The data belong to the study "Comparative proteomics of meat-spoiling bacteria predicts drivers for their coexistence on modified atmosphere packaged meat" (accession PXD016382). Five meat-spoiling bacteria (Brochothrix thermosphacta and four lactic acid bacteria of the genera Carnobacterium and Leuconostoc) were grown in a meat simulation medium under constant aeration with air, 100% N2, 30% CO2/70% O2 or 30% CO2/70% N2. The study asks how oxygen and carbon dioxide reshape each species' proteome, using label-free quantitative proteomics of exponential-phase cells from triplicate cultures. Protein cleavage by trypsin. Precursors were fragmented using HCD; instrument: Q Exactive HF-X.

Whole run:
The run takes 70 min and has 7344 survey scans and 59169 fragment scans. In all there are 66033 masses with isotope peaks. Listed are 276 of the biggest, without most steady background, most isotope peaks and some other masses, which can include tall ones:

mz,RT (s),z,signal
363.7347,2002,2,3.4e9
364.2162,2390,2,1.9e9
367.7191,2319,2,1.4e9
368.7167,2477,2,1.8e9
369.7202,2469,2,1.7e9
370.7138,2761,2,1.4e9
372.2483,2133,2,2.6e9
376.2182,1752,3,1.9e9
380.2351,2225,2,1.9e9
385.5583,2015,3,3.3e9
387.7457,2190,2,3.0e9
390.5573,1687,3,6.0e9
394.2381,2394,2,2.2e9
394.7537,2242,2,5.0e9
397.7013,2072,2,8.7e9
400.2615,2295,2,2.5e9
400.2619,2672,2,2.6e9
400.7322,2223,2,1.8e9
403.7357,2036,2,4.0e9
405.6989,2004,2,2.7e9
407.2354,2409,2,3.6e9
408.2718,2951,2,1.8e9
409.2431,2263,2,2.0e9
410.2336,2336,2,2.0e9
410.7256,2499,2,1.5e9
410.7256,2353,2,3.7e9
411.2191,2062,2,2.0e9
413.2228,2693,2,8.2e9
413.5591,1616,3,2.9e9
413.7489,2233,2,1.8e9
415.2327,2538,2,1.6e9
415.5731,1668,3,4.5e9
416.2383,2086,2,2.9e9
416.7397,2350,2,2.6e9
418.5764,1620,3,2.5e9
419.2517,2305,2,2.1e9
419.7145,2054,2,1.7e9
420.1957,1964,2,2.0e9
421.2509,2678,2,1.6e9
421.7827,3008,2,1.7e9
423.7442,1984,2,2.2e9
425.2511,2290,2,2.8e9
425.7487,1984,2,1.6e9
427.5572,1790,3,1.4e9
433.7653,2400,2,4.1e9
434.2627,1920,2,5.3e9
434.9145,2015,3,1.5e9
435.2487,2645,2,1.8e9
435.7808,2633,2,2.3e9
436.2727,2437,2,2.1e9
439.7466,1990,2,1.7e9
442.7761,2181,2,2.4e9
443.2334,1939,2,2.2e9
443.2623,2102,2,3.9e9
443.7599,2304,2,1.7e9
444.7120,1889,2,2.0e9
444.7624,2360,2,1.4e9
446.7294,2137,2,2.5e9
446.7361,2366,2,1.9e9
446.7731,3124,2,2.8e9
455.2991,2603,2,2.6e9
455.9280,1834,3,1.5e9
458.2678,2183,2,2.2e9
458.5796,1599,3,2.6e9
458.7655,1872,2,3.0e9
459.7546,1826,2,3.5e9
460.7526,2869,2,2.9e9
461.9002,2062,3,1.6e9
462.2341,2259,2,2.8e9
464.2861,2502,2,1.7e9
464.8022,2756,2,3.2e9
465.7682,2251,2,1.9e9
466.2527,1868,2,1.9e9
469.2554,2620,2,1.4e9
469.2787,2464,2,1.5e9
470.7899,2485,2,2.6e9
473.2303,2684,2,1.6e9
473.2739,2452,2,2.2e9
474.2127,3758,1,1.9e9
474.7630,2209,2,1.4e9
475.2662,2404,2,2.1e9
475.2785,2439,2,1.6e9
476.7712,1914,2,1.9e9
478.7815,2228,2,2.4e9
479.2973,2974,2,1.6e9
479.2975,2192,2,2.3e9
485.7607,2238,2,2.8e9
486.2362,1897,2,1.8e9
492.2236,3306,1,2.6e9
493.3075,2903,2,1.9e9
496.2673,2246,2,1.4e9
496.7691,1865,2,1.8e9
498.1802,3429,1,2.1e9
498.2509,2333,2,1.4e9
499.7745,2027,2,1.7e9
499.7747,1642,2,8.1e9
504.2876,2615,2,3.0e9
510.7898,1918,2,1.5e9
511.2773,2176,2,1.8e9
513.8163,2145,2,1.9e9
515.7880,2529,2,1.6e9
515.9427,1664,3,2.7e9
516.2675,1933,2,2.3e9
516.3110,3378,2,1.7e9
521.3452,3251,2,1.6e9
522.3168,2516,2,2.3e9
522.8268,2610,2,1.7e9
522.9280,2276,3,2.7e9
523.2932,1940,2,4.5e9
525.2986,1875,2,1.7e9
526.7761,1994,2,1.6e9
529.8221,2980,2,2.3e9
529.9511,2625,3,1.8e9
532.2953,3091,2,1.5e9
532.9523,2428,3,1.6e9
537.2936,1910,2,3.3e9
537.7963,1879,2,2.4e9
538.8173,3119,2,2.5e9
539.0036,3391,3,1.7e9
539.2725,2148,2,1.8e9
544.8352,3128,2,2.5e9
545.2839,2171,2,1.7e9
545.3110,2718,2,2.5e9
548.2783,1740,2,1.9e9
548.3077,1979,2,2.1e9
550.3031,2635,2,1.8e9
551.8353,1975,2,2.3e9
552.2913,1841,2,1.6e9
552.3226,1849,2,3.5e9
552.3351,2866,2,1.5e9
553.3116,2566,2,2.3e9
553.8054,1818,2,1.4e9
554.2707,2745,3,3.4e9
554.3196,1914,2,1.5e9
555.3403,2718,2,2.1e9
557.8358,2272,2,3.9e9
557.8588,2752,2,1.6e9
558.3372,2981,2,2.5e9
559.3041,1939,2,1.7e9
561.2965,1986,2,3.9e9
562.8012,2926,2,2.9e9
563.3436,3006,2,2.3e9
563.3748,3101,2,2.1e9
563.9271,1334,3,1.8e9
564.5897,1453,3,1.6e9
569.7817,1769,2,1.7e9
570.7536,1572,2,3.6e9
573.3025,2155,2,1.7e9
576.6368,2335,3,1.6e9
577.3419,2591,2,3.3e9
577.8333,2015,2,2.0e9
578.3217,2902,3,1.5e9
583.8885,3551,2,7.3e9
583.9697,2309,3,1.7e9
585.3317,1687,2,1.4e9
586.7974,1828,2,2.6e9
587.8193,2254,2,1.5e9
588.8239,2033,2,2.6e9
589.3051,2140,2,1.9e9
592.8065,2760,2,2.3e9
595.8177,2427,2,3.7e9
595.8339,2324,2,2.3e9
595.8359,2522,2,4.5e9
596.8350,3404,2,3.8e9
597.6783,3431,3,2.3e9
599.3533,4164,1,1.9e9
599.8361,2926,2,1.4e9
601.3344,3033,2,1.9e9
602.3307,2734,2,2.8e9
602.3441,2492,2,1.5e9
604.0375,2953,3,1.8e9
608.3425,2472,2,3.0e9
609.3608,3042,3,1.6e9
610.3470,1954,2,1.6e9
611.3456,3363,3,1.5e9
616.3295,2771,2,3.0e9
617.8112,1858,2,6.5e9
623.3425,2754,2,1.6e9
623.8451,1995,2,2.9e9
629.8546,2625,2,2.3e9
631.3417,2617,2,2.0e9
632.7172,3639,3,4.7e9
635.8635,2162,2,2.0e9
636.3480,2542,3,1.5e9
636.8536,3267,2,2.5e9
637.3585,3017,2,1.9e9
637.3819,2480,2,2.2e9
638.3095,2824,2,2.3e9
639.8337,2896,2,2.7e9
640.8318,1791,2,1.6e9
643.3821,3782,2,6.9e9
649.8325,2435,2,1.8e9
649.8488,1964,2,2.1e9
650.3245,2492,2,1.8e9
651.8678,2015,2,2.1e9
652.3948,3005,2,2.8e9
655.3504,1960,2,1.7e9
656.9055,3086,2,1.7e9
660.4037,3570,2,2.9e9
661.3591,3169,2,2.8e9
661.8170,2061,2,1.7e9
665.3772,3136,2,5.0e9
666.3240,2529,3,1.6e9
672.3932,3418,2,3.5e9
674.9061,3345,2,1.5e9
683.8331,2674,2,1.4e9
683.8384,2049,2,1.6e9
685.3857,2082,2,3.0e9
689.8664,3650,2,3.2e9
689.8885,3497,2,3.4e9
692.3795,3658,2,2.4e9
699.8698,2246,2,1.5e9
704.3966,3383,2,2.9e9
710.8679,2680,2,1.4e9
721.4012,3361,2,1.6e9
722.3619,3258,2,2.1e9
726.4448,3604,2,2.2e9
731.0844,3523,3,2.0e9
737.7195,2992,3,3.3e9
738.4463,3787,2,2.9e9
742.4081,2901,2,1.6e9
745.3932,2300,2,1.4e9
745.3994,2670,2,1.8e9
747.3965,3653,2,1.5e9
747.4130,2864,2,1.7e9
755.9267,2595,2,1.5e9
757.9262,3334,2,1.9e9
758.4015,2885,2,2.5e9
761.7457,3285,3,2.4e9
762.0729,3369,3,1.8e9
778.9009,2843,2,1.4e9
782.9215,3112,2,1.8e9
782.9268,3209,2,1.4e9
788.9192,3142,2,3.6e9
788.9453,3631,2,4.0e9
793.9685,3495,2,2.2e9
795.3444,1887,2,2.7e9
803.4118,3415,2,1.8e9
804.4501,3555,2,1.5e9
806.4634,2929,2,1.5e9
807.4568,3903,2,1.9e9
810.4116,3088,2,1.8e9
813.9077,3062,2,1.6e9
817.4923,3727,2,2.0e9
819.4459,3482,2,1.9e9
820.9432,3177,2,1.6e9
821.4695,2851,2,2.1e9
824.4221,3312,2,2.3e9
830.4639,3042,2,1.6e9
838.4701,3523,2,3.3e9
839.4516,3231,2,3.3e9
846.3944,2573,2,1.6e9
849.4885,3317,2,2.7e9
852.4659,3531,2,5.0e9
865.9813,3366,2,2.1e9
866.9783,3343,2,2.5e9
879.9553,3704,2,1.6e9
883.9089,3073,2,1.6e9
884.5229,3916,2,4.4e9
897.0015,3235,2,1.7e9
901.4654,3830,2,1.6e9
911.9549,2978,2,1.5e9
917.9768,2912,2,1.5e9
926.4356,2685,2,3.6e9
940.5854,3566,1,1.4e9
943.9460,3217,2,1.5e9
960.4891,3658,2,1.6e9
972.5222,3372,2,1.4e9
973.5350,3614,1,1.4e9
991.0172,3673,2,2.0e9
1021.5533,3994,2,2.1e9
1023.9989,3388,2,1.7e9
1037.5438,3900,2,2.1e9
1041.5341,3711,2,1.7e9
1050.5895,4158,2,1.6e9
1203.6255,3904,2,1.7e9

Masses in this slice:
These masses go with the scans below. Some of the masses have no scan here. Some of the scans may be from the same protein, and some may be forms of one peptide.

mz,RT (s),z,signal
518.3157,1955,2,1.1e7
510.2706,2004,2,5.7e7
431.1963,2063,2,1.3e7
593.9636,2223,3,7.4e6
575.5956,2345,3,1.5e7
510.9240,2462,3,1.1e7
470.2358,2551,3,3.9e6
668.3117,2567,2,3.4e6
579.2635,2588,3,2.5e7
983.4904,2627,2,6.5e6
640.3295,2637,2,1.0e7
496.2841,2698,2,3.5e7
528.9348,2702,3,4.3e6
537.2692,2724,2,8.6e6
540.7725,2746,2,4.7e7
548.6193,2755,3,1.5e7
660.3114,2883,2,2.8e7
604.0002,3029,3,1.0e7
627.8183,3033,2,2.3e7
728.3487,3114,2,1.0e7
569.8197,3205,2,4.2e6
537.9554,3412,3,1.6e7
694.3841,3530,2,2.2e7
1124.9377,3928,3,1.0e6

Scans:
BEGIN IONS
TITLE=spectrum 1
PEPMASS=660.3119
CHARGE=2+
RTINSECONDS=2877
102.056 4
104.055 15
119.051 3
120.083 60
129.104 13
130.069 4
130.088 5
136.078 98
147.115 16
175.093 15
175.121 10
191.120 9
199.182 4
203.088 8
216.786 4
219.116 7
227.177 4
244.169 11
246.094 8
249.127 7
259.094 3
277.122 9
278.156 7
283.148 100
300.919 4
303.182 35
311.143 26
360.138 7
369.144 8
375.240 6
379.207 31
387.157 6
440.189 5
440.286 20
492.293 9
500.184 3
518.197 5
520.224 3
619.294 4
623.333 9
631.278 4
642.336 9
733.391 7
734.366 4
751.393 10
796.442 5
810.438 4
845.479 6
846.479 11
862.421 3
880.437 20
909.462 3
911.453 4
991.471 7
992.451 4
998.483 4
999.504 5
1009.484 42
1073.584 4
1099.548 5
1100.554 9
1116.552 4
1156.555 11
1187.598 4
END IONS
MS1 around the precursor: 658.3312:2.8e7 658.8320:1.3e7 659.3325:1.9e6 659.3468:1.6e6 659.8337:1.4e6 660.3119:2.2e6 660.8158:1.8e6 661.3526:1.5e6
Ions assigned: 147.12 [y1] | 278.16 [y2] | 379.21 [y3] | 492.29 [y4] | 623.33 [y5] | 751.39 [y6] | 880.44 [y7] | 1009.48 [y8] | 1156.56 [y9] | 311.14 [b2] | 440.19 [b3] | 129.10 [y1-H2O] | 130.09 [y1-NH3] | 733.39 [y6-H2O] | 734.37 [y6-NH3] | 862.42 [y7-H2O] | 991.47 [y8-H2O] | 992.45 [y8-NH3] | 283.15 [a2] | 249.13 [FE-CO internal] | 259.09 [EE internal] | 277.12 [FE internal] | 369.14 [EEQ-H2O internal] | 387.16 [EEQ internal] | 518.20 [EEQM internal] | 102.06 [imm E] | 104.06 [imm M] | 120.08 [imm F] | 136.08 [imm Y]
Possible peptides:
  YFEEQMITMK, 99%
From: Anaerobic ribonucleoside-triphosphate reductase (nrdD, A0A291BWD3)

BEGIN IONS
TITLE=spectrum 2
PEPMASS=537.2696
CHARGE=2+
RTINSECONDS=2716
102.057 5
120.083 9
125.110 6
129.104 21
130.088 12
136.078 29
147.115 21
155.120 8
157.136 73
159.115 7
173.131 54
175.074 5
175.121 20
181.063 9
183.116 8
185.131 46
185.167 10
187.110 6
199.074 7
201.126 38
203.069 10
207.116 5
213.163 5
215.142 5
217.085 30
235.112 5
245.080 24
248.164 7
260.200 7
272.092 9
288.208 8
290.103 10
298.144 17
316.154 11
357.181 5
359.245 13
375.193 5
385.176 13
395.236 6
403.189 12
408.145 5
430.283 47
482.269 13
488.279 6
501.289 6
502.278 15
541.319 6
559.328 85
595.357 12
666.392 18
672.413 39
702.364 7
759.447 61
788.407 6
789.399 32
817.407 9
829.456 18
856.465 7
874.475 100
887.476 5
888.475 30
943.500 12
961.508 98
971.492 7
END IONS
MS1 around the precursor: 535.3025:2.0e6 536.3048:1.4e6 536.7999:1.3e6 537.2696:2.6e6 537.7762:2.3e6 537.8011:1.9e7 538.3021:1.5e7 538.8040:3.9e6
Ions assigned: 147.12 [y1] | 248.16 [y2] | 395.24 [y3] | 482.27 [y4] | 595.36 [y5] | 666.39 [y6] | 829.46 [y7] | 245.08 [b2] | 408.15 [b3] | 129.10 [y1-H2O] | 130.09 [y1-NH3] | 217.09 [a2] | 102.06 [imm E] | 120.08 [imm F] | 136.08 [imm Y]
Possible peptides:
  DEYALSFTK, 99%
From: Anaerobic ribonucleoside-triphosphate reductase (nrdD, A0A291BWD3)
Further peaks fit a co-eluting peptide: LSDSLEAALR [z=2] - 175.12 [y1] | 201.13 [b2] | 288.21 [y2] | 316.15 [b3] | 359.25 [y3] | 403.19 [b4] | 430.28 [y4] | 559.33 [y5] | 672.41 [y6] | 759.45 [y7] | 874.48 [y8] | 961.51 [y9]

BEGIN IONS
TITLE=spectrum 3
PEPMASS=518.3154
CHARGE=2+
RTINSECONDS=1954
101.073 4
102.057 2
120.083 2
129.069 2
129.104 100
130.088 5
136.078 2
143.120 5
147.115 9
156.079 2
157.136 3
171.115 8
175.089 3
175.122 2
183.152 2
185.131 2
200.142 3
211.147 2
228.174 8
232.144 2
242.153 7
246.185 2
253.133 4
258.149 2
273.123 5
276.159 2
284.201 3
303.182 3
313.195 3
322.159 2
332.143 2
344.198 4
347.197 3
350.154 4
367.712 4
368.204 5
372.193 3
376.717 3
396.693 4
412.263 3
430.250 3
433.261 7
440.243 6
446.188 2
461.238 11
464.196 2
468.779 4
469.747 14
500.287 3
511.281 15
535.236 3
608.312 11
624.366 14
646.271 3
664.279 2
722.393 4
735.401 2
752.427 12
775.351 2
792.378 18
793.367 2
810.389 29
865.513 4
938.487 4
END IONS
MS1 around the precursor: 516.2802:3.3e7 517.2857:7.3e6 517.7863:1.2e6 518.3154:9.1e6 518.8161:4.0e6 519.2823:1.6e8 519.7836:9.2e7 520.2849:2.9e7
Ions assigned: 175.12 [y1] | 232.14 [y2] | 303.18 [y3] | 440.24 [y4] | 511.28 [y5] | 624.37 [y6] | 752.43 [y7] | 376.72 [y7^2] | 865.51 [y8] | 433.26 [y8^2] | 468.78 [y9^2] | 171.12 [b2] | 284.20 [b3] | 412.26 [b4] | 735.40 [y7-NH3] | 368.20 [y7-NH3^2] | 143.12 [a2] | 101.07 [imm Q]
Possible peptides:
  VAIQIAHAGR, 95%
From: NADH:flavin oxidoreductase/NADH oxidase (yqjM, A0A1D2KKF0)

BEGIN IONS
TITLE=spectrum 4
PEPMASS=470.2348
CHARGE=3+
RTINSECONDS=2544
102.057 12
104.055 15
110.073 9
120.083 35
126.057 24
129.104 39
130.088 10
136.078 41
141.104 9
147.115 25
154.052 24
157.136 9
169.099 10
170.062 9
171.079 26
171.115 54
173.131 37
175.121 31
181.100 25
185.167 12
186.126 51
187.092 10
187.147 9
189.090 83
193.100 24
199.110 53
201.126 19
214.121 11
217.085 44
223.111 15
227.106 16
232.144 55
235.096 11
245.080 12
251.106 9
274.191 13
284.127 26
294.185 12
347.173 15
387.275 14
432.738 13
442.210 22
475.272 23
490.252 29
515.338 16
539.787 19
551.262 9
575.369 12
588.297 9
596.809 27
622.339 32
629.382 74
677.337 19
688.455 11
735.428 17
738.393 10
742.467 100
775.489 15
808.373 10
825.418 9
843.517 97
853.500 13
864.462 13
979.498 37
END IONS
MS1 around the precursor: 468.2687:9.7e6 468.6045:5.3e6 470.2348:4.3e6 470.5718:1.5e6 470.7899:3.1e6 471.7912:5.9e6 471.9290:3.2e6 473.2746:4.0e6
Ions assigned: 175.12 [y1] | 232.14 [y2] | 347.17 [y3] | 475.27 [y4] | 622.34 [y5] | 735.43 [y6] | 864.46 [y7] | 432.74 [y7^2] | 979.50 [y8] | 490.25 [y8^2] | 539.79 [y9^2] | 596.81 [y10^2] | 217.09 [b2] | 588.30 [y10-NH3^2] | 189.09 [a2] | 102.06 [imm E] | 120.08 [imm F]
Possible peptides:
  SENVDELFKDGR, 99%
From: Anaerobic ribonucleoside-triphosphate reductase (nrdD, A0A291BWD3)
Further peaks fit a co-eluting peptide: PTINQLVR [z=2] - 199.11 [b2] | 274.19 [y2] | 387.28 [y3] | 515.34 [y4] | 629.38 [y5] | 742.47 [y6] | 843.52 [y7]

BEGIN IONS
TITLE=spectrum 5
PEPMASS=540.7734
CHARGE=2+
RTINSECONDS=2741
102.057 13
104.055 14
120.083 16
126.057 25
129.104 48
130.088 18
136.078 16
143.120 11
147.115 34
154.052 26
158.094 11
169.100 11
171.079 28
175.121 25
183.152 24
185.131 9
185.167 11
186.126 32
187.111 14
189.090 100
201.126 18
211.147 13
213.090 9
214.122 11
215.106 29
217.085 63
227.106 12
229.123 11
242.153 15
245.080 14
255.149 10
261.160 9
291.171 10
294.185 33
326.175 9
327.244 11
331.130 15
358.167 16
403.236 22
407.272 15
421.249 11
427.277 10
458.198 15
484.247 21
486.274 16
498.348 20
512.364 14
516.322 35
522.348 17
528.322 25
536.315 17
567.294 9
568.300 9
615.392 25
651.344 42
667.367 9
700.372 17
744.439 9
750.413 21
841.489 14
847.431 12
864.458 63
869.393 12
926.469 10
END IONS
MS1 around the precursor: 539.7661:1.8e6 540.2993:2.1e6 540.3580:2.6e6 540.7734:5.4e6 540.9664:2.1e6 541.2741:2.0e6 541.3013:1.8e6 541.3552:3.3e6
Compared with scan 4, this peptide measures about 328.15 Da lighter. The peaks in common include scan 4's b2. Moved by the same mass, divided by the ion's charge: scan 4's y5 to 294.19 (y2 here), y6 to 407.27 (y3 here), y7 to 536.32 (y4 here), y8 to 651.34 (y5 here), y8^2 to 326.18 (y5^2 here).
Ions assigned: 147.12 [y1] | 294.19 [y2] | 407.27 [y3] | 536.32 [y4] | 651.34 [y5] | 326.18 [y5^2] | 750.41 [y6] | 864.46 [y7] | 217.09 [b2] | 331.13 [b3] | 129.10 [y1-H2O] | 130.09 [y1-NH3] | 847.43 [y7-NH3] | 189.09 [a2] | 358.17 [DEL internal] | 458.20 [ENVD internal] | 102.06 [imm E] | 120.08 [imm F]
Possible peptides:
  SENVDELFK, 99%
From: Anaerobic ribonucleoside-triphosphate reductase (nrdD, A0A291BWD3)

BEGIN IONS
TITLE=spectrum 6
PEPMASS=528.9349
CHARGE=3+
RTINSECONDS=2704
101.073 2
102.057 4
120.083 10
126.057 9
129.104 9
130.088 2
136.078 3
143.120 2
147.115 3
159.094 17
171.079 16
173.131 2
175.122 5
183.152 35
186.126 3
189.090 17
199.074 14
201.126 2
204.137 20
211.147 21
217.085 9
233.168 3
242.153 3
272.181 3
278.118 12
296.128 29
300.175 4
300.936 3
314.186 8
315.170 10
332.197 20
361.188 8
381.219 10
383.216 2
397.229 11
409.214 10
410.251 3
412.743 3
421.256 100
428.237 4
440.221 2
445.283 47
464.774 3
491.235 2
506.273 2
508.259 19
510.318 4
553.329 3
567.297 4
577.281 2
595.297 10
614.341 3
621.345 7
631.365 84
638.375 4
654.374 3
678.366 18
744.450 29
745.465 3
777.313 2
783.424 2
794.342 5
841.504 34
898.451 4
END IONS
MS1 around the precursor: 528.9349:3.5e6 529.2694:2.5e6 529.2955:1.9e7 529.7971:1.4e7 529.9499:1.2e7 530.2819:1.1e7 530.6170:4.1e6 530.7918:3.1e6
Ions assigned: 175.12 [y1] | 361.19 [y3] | 508.26 [y4] | 621.35 [y5] | 678.37 [y6] | 794.34 [b7] | 491.24 [y4-NH3] | 777.31 [b7-NH3] | 102.06 [imm E] | 120.08 [imm F] | 136.08 [imm Y]
Possible peptides:
  SDKYGENLGLFGER, 90%
From: NADH:flavin oxidoreductase/NADH oxidase (yqjM, A0A1D2KKF0)
Further peaks fit a co-eluting peptide: ESPLWLQGK [z=2] - 147.12 [y1] | 204.14 [y2] | 217.09 [b2] | 332.20 [y3] | 445.28 [y4] | 631.37 [y5] | 744.45 [y6] | 841.50 [y7]

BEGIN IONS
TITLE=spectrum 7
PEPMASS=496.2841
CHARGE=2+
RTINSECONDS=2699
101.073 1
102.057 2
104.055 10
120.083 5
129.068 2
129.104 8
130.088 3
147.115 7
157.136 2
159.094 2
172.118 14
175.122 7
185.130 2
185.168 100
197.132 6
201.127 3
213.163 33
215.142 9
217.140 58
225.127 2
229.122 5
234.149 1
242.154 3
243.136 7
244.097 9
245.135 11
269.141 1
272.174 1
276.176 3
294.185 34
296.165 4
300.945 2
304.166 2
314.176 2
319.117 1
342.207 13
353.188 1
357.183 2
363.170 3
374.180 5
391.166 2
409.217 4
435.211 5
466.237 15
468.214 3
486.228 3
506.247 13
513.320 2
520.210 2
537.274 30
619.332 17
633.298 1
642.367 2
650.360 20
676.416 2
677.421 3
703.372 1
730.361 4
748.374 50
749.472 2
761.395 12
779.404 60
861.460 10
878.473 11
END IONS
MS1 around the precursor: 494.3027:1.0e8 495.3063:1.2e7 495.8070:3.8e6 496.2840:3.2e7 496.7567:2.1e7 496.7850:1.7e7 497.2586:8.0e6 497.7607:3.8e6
Ions assigned: 147.12 [y1] | 294.19 [y2] | 409.22 [y3] | 466.24 [y4] | 537.27 [y5] | 269.14 [y5^2] | 650.36 [y6] | 779.40 [y7] | 878.47 [y8] | 213.16 [b2] | 342.21 [b3] | 129.10 [y1-H2O] | 130.09 [y1-NH3] | 276.18 [y2-H2O] | 761.40 [y7-H2O] | 185.17 [a2] | 101.07 [AG-CO internal] | 129.07 [AG internal] | 157.14 [IA-CO internal] | 185.13 [IA internal] | 201.13 [VE-CO internal] | 215.14 [EI-CO internal] | 225.13 [EI-H2O internal] | 229.12 [VE internal] | 242.15 [IAG internal] | 243.14 [EI internal] | 244.10 [AGD internal] | 296.17 [EIA-H2O internal] | 314.18 [EIA internal] | 357.18 [IAGD internal] | 391.17 [AGDF internal] | 102.06 [imm E] | 120.08 [imm F]
Possible peptides:
  LVEIAGDFK, 99%
From: Anaerobic ribonucleoside-triphosphate reductase (nrdD, A0A291BWD3)
Further peaks fit a co-eluting peptide: MIELAMER [z=2] - 175.12 [y1] | 245.14 [b2] | 304.17 [y2] | 374.18 [b3] | 435.21 [y3] | 506.25 [y4] | 619.33 [y5] | 748.37 [y6] | 861.46 [y7]

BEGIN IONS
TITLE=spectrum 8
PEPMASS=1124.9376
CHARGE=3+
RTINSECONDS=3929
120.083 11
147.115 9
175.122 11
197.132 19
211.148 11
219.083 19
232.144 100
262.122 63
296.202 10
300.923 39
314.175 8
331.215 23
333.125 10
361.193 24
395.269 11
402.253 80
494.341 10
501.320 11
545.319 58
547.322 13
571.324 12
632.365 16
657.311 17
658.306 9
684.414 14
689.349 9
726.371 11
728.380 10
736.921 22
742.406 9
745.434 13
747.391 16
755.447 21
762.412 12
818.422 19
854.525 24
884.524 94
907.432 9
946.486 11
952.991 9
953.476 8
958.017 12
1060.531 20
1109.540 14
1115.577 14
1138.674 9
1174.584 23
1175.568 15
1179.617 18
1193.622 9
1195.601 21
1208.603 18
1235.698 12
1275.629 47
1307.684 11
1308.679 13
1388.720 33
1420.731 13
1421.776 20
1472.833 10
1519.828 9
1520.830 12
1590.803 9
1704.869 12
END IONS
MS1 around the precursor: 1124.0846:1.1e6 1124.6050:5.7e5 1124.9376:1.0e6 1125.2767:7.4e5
Ions assigned: 175.12 [y1] | 232.14 [y2] | 331.22 [y3] | 402.25 [y4] | 501.32 [y5] | 632.37 [y6] | 747.39 [y7] | 818.42 [y8] | 946.49 [y9] | 1060.53 [y10] | 1174.58 [y11] | 1275.63 [y12] | 1388.72 [y13] | 1308.68 [y26^2] | 262.12 [b2] | 361.19 [b3] | 571.32 [b5] | 684.41 [b6] | 755.45 [b7] | 854.53 [b8] | 1138.67 [b11] | 197.13 [VP internal] | 211.15 [PI internal] | 395.27 [PIIA internal] | 494.34 [PIIAV internal] | 120.08 [imm F]
Possible peptides:
  FNVPIIAVGNLSDAALSNSVITNNQADMVAVGR selected as M+2, 95%
From: NADH:flavin oxidoreductase/NADH oxidase (yqjM, A0A1D2KKF0)

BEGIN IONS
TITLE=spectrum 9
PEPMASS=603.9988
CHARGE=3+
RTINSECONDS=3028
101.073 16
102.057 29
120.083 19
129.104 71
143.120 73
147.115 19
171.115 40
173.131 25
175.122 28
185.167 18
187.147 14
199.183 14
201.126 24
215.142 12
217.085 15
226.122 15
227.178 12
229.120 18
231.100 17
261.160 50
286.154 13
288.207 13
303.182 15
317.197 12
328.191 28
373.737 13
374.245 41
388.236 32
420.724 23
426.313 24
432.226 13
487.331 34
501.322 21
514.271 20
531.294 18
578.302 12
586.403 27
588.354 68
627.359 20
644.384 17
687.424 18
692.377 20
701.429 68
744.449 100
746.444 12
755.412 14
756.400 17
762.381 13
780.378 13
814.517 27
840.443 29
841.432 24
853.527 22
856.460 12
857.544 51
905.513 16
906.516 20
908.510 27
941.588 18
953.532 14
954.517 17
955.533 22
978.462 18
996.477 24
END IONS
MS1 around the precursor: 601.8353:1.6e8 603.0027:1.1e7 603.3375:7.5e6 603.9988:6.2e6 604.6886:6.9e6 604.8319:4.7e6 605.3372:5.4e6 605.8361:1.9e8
Ions assigned: 147.12 [y1] | 261.16 [y2] | 374.25 [y3] | 487.33 [y4] | 586.40 [y5] | 701.43 [y6] | 814.52 [y7] | 578.30 [b5] | 996.48 [b9] | 129.10 [y1-H2O] | 762.38 [b7-H2O] | 978.46 [b9-H2O] | 171.12 [a2] | 328.19 [IDV internal] | 102.06 [imm E]
Possible peptides:
  TPHELTTSEIDVLINK, 99%
From: NADH:flavin oxidoreductase/NADH oxidase (yqjM, A0A1D2KKF0)

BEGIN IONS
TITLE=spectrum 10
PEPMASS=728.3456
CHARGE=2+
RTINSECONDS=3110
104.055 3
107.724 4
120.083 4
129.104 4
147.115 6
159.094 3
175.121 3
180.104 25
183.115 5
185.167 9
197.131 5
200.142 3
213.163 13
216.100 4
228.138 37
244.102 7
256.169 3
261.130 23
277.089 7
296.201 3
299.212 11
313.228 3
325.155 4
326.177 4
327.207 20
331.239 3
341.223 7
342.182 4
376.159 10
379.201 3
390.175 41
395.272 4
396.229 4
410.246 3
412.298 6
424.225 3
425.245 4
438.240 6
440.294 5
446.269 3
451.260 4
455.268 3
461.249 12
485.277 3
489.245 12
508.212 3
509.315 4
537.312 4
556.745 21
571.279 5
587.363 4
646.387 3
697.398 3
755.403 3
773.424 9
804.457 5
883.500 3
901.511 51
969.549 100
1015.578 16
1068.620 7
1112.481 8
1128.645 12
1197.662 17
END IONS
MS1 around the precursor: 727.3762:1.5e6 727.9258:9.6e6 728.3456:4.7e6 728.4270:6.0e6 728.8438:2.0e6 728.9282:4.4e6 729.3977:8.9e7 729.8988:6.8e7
Ions assigned: 175.12 [y1] | 1112.48 [y9] | 556.75 [y9^2] | 213.16 [b2] | 185.17 [a2] | 104.06 [imm M]
Possible peptides:
  IVMPPMC(cam)MYSAR, 40%
From: NADH:flavin oxidoreductase/NADH oxidase (yqjM, A0A1D2KKF0), if the peptide is right
Further peaks fit a co-eluting peptide: AGVVLNPGTSLDALK [z=2] - 147.12 [y1] | 228.14 [b3] | 327.21 [b4] | 331.24 [y3] | 440.29 [b5] | 446.27 [y4] | 646.39 [y6] | 804.46 [y8] | 901.51 [y9] | 1128.65 [y11]

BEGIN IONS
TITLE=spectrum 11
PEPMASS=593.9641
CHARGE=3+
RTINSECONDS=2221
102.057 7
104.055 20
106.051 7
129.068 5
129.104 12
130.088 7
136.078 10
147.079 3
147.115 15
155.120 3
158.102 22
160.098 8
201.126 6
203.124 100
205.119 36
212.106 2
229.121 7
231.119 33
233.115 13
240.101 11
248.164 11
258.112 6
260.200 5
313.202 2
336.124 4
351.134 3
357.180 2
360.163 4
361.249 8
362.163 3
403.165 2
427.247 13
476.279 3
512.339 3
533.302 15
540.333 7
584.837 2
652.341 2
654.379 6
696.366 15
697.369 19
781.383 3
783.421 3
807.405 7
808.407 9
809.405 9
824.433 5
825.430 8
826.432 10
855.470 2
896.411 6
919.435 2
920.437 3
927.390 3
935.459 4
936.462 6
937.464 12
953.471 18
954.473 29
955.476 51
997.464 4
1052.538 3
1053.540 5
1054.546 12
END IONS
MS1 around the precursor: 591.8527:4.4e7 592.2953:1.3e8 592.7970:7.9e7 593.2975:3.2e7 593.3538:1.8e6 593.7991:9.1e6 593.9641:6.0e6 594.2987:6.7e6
Ions assigned: 147.12 [y1] | 260.20 [y2] | 652.34 [y5] | 781.38 [y6] | 896.41 [y7] | 997.46 [y8] | 313.20 [b3] | 427.25 [b4] | 540.33 [b5] | 654.38 [b6] | 783.42 [b7] | 129.10 [y1-H2O] | 130.09 [y1-NH3] | 205.12 [b4-H2O^2] | 512.34 [a5] | 102.06 [imm E] | 136.08 [imm Y]
Possible peptides:
  RGVNLNETDENYDIK, 99%
From: Anaerobic ribonucleoside-triphosphate reductase (nrdD, A0A291BWD3)

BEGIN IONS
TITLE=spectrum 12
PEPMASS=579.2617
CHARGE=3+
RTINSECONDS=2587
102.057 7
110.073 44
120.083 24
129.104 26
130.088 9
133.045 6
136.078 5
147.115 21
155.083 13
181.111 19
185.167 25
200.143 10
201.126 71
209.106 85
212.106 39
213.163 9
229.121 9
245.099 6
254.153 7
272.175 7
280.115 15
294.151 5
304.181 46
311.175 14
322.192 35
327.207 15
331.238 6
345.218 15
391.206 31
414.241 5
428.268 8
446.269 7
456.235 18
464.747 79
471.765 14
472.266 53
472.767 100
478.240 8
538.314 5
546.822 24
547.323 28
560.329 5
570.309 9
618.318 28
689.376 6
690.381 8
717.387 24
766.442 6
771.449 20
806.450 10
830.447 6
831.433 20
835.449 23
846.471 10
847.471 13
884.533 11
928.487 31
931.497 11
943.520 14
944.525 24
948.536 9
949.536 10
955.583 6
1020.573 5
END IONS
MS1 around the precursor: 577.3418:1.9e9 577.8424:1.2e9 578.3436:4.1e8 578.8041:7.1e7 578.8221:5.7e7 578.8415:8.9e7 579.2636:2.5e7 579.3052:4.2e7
Ions assigned: 147.12 [y1] | 345.22 [y3] | 806.45 [y7] | 130.09 [y1-NH3] | 327.21 [y3-H2O] | 133.05 [a1] | 280.12 [a2] | 120.08 [imm F]
Possible peptides:
  C(cam)FEC(cam)GFEGEFKPTK, 60%
From: Anaerobic ribonucleoside-triphosphate reductase (nrdD, A0A291BWD3), if the peptide is right

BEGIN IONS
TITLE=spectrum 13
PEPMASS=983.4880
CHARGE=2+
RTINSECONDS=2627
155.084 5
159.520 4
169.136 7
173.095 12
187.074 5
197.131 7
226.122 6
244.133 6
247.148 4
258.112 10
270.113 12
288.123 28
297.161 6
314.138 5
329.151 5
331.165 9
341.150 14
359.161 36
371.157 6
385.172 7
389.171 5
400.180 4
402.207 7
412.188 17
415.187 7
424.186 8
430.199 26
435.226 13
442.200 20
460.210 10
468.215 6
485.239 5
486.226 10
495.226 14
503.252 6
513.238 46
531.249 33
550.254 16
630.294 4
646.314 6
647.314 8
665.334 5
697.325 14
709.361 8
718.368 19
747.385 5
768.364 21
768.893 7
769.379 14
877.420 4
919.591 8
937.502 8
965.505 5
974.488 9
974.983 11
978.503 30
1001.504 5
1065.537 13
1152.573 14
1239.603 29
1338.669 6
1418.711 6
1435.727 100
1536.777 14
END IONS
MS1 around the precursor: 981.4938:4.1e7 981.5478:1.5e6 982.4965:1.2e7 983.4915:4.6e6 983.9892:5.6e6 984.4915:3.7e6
Ions assigned: 435.23 [y4] | 550.25 [y5] | 697.33 [y6] | 768.36 [y7] | 978.50 [y9] | 1065.54 [y10] | 1152.57 [y11] | 1239.60 [y12] | 1338.67 [y13] | 1435.73 [y14] | 718.37 [y14^2] | 1536.78 [y15] | 768.89 [y15^2] | 173.10 [b2] | 288.12 [b3] | 359.16 [b4] | 430.20 [b5] | 531.25 [b6] | 331.17 [y3-NH3] | 1418.71 [y14-NH3] | 155.08 [b2-H2O] | 270.11 [b3-H2O] | 341.15 [b4-H2O] | 412.19 [b5-H2O] | 513.24 [b6-H2O] | 709.36 [b8-H2O] | 402.21 [a5] | 503.25 [a6] | 974.49 [parent-H2O^2] | 974.98 [parent-NH3^2] | 169.14 [PV-CO internal] | 187.07 [DA internal] | 197.13 [PV internal] | 226.12 [AAT-H2O internal] | 244.13 [AAT internal] | 258.11 [DAA internal]
Possible peptides:
  ATDAATPVSSSPIAFDSNSK, 99%
From: NADH:flavin oxidoreductase/NADH oxidase (yqjM, A0A1D2KKF0)

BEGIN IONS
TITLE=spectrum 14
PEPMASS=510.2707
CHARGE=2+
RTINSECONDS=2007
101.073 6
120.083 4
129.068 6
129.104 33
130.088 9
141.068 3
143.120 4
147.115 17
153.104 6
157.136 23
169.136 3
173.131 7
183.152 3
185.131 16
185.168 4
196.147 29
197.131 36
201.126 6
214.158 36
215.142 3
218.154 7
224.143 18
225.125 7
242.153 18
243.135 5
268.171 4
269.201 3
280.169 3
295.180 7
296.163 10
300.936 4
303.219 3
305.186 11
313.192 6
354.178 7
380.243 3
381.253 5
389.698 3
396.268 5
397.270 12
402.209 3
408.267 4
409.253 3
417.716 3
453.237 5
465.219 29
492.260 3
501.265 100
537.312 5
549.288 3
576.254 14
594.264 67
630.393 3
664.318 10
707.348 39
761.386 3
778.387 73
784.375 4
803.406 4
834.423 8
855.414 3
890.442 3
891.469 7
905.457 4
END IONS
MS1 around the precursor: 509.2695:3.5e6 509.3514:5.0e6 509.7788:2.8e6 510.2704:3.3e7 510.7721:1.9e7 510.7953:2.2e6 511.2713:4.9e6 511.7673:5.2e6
Ions assigned: 147.12 [y1] | 218.15 [y2] | 305.19 [y3] | 465.22 [y4] | 594.26 [y5] | 707.35 [y6] | 354.18 [y6^2] | 778.39 [y7] | 389.70 [y7^2] | 891.47 [y8] | 242.15 [b2] | 313.19 [b3] | 129.10 [y1-H2O] | 130.09 [y1-NH3] | 201.13 [y2-NH3] | 576.25 [y5-H2O] | 224.14 [b2-H2O] | 225.13 [b2-NH3] | 295.18 [b3-H2O] | 296.16 [b3-NH3] | 408.27 [b4-H2O] | 409.25 [b4-NH3] | 537.31 [b5-H2O] | 784.38 [b7-H2O] | 855.41 [b8-H2O] | 101.07 [a1] | 214.16 [a2] | 501.27 [parent-H2O^2] | 157.14 [LA-CO internal] | 185.13 [LA internal] | 215.14 [LE-CO internal] | 243.14 [LE internal]
Possible peptides:
  QLALEC(cam)SAK, 99%
From: Anaerobic ribonucleoside-triphosphate reductase (nrdD, A0A291BWD3)

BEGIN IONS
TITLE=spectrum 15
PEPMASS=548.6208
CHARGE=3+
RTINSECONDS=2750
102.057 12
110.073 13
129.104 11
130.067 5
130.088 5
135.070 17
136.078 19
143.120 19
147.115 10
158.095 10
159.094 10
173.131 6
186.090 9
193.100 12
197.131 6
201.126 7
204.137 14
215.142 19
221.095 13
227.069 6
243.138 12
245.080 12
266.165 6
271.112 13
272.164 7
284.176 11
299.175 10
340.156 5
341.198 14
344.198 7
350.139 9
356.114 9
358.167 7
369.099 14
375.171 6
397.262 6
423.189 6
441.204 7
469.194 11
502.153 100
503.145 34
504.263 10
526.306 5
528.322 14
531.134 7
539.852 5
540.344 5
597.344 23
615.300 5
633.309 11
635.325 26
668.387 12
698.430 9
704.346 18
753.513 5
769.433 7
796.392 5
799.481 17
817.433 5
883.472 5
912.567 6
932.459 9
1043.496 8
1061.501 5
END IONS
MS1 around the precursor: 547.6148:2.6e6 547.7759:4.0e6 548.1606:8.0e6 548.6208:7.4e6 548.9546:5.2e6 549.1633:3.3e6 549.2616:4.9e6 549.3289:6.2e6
Ions assigned: 147.12 [y1] | 284.18 [y2] | 397.26 [y3] | 526.31 [y4] | 597.34 [y5] | 299.18 [y5^2] | 668.39 [y6] | 769.43 [y7] | 883.47 [y8] | 375.17 [b3] | 129.10 [y1-H2O] | 130.09 [y1-NH3] | 266.17 [y2-H2O] | 102.06 [imm E] | 110.07 [imm H] | 136.08 [imm Y] | 159.09 [imm W]
Possible peptides:
  NPYWSLNTAAELHK, 99%
From: NADH:flavin oxidoreductase/NADH oxidase (yqjM, A0A1D2KKF0)
Further peaks fit a co-eluting peptide: NALTGLPIGGGK [z=2] - 186.09 [b2] | 204.14 [y2] | 528.32 [y6] | 698.43 [y8] | 799.48 [y9] | 912.57 [y10]

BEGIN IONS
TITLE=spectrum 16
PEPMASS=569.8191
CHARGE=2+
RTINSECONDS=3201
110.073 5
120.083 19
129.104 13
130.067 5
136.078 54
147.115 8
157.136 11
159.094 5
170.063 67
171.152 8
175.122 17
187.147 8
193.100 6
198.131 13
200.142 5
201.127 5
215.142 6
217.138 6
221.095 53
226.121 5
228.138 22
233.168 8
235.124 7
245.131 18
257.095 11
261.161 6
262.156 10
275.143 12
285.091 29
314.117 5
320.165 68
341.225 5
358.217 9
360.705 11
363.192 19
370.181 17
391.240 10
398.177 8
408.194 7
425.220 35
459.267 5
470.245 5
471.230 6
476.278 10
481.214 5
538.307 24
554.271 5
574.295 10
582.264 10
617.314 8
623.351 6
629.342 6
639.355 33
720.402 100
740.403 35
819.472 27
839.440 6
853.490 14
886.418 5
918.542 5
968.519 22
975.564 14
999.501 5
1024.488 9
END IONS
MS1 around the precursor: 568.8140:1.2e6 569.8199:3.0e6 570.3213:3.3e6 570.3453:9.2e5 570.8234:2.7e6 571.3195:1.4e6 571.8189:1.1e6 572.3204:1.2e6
Ions assigned: 147.12 [y1] | 363.19 [y3] | 476.28 [y4] | 623.35 [y5] | 720.40 [y6] | 360.71 [y6^2] | 819.47 [y7] | 918.54 [y8] | 975.56 [y9] | 221.10 [b2] | 320.17 [b3] | 129.10 [y1-H2O] | 193.10 [a2] | 358.22 [PFI internal] | 459.27 [PFIT internal] | 574.30 [PFITD internal] | 120.08 [imm F] | 136.08 [imm Y]
Possible peptides:
  YGVVPFITDK, 99%
From: Anaerobic ribonucleoside-triphosphate reductase (nrdD, A0A291BWD3)

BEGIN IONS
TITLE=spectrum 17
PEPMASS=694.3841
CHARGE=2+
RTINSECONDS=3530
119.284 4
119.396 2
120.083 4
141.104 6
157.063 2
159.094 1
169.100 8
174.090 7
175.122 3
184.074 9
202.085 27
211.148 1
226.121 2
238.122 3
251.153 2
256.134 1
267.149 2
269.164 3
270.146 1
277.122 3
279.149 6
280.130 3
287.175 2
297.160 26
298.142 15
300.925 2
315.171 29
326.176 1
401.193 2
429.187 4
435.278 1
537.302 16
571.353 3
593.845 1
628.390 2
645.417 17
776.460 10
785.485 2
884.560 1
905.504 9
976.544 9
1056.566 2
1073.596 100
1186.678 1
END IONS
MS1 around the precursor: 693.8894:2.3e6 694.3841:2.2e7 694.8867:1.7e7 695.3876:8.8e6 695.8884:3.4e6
Ions assigned: 175.12 [y1] | 435.28 [y3] | 645.42 [y5] | 776.46 [y6] | 905.50 [y7] | 976.54 [y8] | 1073.60 [y9] | 537.30 [y9^2] | 1186.68 [y10] | 593.85 [y10^2] | 202.09 [b2] | 315.17 [b3] | 628.39 [y5-NH3] | 1056.57 [y9-NH3] | 184.07 [b2-H2O] | 297.16 [b3-H2O] | 298.14 [b3-NH3] | 174.09 [a2] | 287.18 [a3] | 141.10 [PA-CO internal] | 169.10 [PA internal] | 211.15 [IP internal] | 429.19 [PAEM internal] | 120.08 [imm F]
Possible peptides:
  NSIPAEMPLFLR, 99%
From: NADH:flavin oxidoreductase/NADH oxidase (yqjM, A0A1D2KKF0)

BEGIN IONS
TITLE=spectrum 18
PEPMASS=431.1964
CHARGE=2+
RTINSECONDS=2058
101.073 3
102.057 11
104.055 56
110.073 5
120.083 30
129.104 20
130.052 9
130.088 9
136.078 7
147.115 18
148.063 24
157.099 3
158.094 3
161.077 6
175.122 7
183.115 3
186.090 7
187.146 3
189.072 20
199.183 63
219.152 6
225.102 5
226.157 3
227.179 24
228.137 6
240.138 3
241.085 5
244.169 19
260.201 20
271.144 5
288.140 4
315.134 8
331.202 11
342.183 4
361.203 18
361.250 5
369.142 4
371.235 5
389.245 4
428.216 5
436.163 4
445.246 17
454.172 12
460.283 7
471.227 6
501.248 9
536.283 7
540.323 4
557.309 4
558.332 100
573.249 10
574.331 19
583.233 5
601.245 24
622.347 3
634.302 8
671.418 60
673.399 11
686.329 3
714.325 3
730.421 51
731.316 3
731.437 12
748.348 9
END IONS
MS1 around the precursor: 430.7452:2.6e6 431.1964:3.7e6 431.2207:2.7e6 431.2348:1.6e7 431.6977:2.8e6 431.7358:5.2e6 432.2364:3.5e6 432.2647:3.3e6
Ions assigned: 148.06 [y1] | 225.10 [b2] | 454.17 [b5] | 601.25 [b6] | 714.33 [b7] | 130.05 [y1-H2O] | 436.16 [b5-H2O] | 583.23 [b6-H2O] | 573.25 [a6] | 102.06 [imm E] | 110.07 [imm H] | 120.08 [imm F]
Possible peptides:
  HSGGDFIE, 65%
From: Anaerobic ribonucleoside-triphosphate reductase (nrdD, A0A291BWD3), if the peptide is right
Further peaks fit a co-eluting peptide: MGVNAELK [z=2] - 147.12 [y1] | 189.07 [b2] | 260.20 [y2] | 288.14 [b3] | 389.25 [y3] | 460.28 [y4] | 574.33 [y5] | 673.40 [y6] | 730.42 [y7]

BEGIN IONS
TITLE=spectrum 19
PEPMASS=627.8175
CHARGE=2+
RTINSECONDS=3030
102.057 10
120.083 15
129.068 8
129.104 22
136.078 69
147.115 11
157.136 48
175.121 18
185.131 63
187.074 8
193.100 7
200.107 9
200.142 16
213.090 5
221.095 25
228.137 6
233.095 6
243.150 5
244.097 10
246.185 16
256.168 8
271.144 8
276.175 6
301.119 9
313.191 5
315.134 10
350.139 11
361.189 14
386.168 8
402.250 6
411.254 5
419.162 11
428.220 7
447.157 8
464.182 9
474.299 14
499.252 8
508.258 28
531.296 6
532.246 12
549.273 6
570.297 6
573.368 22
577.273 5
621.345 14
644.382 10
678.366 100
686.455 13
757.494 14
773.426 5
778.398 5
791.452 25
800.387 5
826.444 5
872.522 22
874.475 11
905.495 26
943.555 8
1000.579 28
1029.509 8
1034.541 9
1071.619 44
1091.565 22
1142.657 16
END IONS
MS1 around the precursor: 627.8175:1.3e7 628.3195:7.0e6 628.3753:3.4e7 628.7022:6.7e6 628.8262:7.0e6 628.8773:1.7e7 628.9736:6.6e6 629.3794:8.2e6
Compared with scan 6, the neutral mass is about 330.16 Da lighter. Recurring here: scan 6's y1, y3, y4, y5 and y6. Moved by the same mass: that scan's b7 to 464.18 (b4 here).
Ions assigned: 175.12 [y1] | 361.19 [y3] | 508.26 [y4] | 621.35 [y5] | 678.37 [y6] | 791.45 [y7] | 905.50 [y8] | 1034.54 [y9] | 1091.57 [y10] | 221.10 [b2] | 350.14 [b3] | 464.18 [b4] | 577.27 [b5] | 447.16 [b4-NH3] | 193.10 [a2] | 549.27 [a5] | 187.07 [GE internal] | 200.14 [NL-CO internal] | 228.14 [NL internal] | 244.10 [EN internal] | 301.12 [GEN internal] | 102.06 [imm E] | 120.08 [imm F] | 136.08 [imm Y]
Possible peptides:
  YGENLGLFGER, 99%
From: NADH:flavin oxidoreductase/NADH oxidase (yqjM, A0A1D2KKF0)

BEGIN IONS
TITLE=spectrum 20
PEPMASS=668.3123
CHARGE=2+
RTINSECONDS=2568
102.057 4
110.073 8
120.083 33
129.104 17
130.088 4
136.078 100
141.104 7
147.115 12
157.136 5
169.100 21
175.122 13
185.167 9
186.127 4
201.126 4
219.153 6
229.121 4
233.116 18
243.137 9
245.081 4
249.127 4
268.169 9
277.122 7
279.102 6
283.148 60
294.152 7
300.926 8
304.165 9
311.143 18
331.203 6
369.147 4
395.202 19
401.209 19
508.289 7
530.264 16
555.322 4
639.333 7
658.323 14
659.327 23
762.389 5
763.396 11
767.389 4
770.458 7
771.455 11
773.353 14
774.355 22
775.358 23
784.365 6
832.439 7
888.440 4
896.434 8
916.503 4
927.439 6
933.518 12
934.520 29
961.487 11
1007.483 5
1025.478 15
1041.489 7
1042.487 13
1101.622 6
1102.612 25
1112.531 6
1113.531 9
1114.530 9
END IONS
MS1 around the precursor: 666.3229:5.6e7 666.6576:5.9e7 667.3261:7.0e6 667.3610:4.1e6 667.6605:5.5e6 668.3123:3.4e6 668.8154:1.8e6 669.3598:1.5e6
Relative to scan 1, the neutral mass is about 16.00 Da heavier. The peaks in common include that scan's b2 and y1. Shifted by that mass: that scan's y2 to 294.15, y3 to 395.20, y4 to 508.29, y5 to 639.33, y6 to 767.39.
Ions assigned: 147.12 [y1] | 294.15 [y2] | 395.20 [y3] | 508.29 [y4] | 639.33 [y5] | 767.39 [y6] | 896.43 [y7] | 1025.48 [y8] | 311.14 [b2] | 129.10 [y1-H2O] | 130.09 [y1-NH3] | 277.12 [y2-NH3] | 331.20 [y3-CH4SO] | 832.44 [y7-CH4SO] | 283.15 [a2] | 102.06 [imm E] | 120.08 [imm F] | 136.08 [imm Y]
Possible peptides:
  YFEEQMITM(ox)K, 99%
From: Anaerobic ribonucleoside-triphosphate reductase (nrdD, A0A291BWD3)

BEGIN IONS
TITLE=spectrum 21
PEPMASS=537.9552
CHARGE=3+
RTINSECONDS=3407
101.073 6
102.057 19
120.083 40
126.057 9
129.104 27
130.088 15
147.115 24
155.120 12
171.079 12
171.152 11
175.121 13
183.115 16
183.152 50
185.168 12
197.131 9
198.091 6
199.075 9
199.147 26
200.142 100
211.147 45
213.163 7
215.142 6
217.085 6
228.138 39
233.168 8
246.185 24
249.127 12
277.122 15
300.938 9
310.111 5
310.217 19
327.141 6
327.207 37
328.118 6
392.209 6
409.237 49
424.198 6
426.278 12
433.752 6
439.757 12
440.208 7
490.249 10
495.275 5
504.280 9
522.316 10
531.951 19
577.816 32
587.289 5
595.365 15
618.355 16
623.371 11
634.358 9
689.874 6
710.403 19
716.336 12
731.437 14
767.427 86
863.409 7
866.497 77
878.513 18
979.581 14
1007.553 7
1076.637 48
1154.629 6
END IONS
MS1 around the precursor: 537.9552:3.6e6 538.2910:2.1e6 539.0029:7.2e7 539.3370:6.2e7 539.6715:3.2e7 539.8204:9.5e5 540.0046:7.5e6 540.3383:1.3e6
Ions assigned: 147.12 [y1] | 246.19 [y2] | 618.36 [y5] | 731.44 [y6] | 878.51 [y7] | 439.76 [y7^2] | 1007.55 [y8] | 504.28 [y8^2] | 1154.63 [y9] | 577.82 [y9^2] | 634.36 [y10^2] | 129.10 [y1-H2O] | 130.09 [y1-NH3] | 495.28 [y8-H2O^2] | 689.87 [y11-H2O^2] | 198.09 [b2-H2O] | 199.08 [b2-NH3] | 328.12 [b3-NH3] | 587.29 [b5-H2O] | 716.34 [b6-H2O] | 863.41 [b7-H2O] | 101.07 [a1] | 531.95 [parent-H2O^3] | 102.06 [imm E] | 120.08 [imm F]
Possible peptides:
  QSEIFEFLKDEVK, 99%
From: LexA repressor (lexA, A0A1D2L8G1)

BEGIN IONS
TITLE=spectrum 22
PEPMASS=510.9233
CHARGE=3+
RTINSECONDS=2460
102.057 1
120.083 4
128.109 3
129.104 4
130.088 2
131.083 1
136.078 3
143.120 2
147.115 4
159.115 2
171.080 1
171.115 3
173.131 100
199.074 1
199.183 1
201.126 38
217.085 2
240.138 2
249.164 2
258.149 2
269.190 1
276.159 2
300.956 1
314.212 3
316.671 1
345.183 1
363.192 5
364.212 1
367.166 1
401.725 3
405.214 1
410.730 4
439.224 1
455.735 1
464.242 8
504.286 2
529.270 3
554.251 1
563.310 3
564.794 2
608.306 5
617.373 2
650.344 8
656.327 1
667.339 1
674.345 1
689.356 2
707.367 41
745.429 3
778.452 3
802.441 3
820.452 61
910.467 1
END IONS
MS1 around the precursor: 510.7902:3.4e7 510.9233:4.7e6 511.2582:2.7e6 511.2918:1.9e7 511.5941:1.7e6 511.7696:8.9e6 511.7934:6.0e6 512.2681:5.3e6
Ions assigned: 147.12 [y1] | 276.16 [y2] | 439.22 [y3] | 554.25 [y4] | 667.34 [y5] | 910.47 [y7] | 455.74 [y7^2] | 529.27 [y8^2] | 564.79 [y9^2] | 608.31 [y10^2] | 217.09 [b2] | 129.10 [y1-H2O] | 130.09 [y1-NH3] | 258.15 [y2-H2O] | 199.07 [b2-H2O] | 102.06 [a1] | 120.08 [imm F] | 136.08 [imm Y]
Possible peptides:
  ESVSAFDKIDYEK, 90%
From: Anaerobic ribonucleoside-triphosphate reductase (nrdD, A0A291BWD3)

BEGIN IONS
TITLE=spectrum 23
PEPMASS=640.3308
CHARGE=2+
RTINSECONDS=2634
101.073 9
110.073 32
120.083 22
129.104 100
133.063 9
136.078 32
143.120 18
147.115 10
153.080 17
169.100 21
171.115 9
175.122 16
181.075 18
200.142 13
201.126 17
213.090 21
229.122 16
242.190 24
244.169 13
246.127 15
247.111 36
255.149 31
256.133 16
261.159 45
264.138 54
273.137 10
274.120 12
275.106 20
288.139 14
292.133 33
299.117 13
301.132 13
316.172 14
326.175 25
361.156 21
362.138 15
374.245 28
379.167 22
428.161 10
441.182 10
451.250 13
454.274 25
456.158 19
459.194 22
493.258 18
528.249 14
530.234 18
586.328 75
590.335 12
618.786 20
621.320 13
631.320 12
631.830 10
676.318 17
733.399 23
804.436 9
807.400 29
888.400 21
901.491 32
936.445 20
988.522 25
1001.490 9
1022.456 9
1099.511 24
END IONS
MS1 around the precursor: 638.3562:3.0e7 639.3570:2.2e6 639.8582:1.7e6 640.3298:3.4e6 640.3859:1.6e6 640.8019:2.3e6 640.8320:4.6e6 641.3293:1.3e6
Ions assigned: 133.06 [y1] | 261.16 [y2] | 374.25 [y3] | 586.33 [y5] | 733.40 [y6] | 804.44 [y7] | 901.49 [y8] | 451.25 [y8^2] | 988.52 [y9] | 292.13 [b2] | 379.17 [b3] | 274.12 [b2-H2O] | 275.11 [b2-NH3] | 361.16 [b3-H2O] | 362.14 [b3-NH3] | 459.19 [b4-NH3] | 530.23 [b5-NH3] | 676.32 [b6-H2O] | 888.40 [b8-H2O] | 1001.49 [b9-H2O] | 101.07 [a1] | 264.14 [a2] | 631.32 [parent-H2O^2] | 169.10 [PA internal] | 201.13 [DI-CO internal] | 213.09 [PD internal] | 229.12 [DI internal] | 242.19 [IK internal] | 256.13 [SPA internal] | 316.17 [PAF internal] | 326.18 [PDI internal] | 454.27 [PDIK internal] | 528.25 [PAFPD internal] | 120.08 [imm F] | 136.08 [imm Y]
Possible peptides:
  QYSPAFPDIKN, 99%
From: NADH:flavin oxidoreductase/NADH oxidase (yqjM, A0A1D2KKF0)

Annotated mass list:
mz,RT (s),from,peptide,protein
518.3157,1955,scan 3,VAIQIAHAGR,yqjM
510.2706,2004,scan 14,QLALEC(cam)SAK,nrdD
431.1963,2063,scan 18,HSGGDFIE (uncertain),"nrdD, if the peptide is right"
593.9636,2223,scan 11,RGVNLNETDENYDIK,nrdD
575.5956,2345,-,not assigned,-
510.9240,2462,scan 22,ESVSAFDKIDYEK,nrdD
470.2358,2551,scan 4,SENVDELFKDGR,nrdD
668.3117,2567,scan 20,YFEEQMITM(ox)K,nrdD
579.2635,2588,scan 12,C(cam)FEC(cam)GFEGEFKPTK (uncertain),"nrdD, if the peptide is right"
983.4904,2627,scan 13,ATDAATPVSSSPIAFDSNSK,yqjM
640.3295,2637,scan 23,QYSPAFPDIKN,yqjM
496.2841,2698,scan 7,LVEIAGDFK,nrdD
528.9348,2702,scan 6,SDKYGENLGLFGER,yqjM
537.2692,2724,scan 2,DEYALSFTK,nrdD
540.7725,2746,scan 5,SENVDELFK,nrdD
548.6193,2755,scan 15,NPYWSLNTAAELHK,yqjM
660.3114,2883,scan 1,YFEEQMITMK,nrdD
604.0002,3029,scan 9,TPHELTTSEIDVLINK,yqjM
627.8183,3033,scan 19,YGENLGLFGER,yqjM
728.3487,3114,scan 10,IVMPPMC(cam)MYSAR (only a guess),"yqjM, if the peptide is right"
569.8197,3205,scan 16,YGVVPFITDK,nrdD
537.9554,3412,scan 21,QSEIFEFLKDEVK,lexA
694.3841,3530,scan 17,NSIPAEMPLFLR,yqjM
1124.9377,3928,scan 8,FNVPIIAVGNLSDAALSNSVITNNQADMVAVGR selected as M+2,yqjM

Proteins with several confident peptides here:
- Scans 1, 2, 4, 5, 7, 11, 14, 16, 20 and 22: 9 peptides of Anaerobic ribonucleoside-triphosphate reductase (nrdD, A0A291BWD3). These scans cover residues 168-176, 248-271, 283-291, 342-351, 385-396, 472-481 and 494-506 of its 623 residues. Scans 12 and 18 may belong here too.
- Scans 3, 6, 8, 9, 13, 15, 17, 19 and 23: 9 peptides of NADH:flavin oxidoreductase/NADH oxidase (yqjM, A0A1D2KKF0). These scans cover residues 99-108, 110-145, 183-196, 203-214, 279-311, 316-329 and 336-346 of its 346 residues. Scan 10 may belong here too.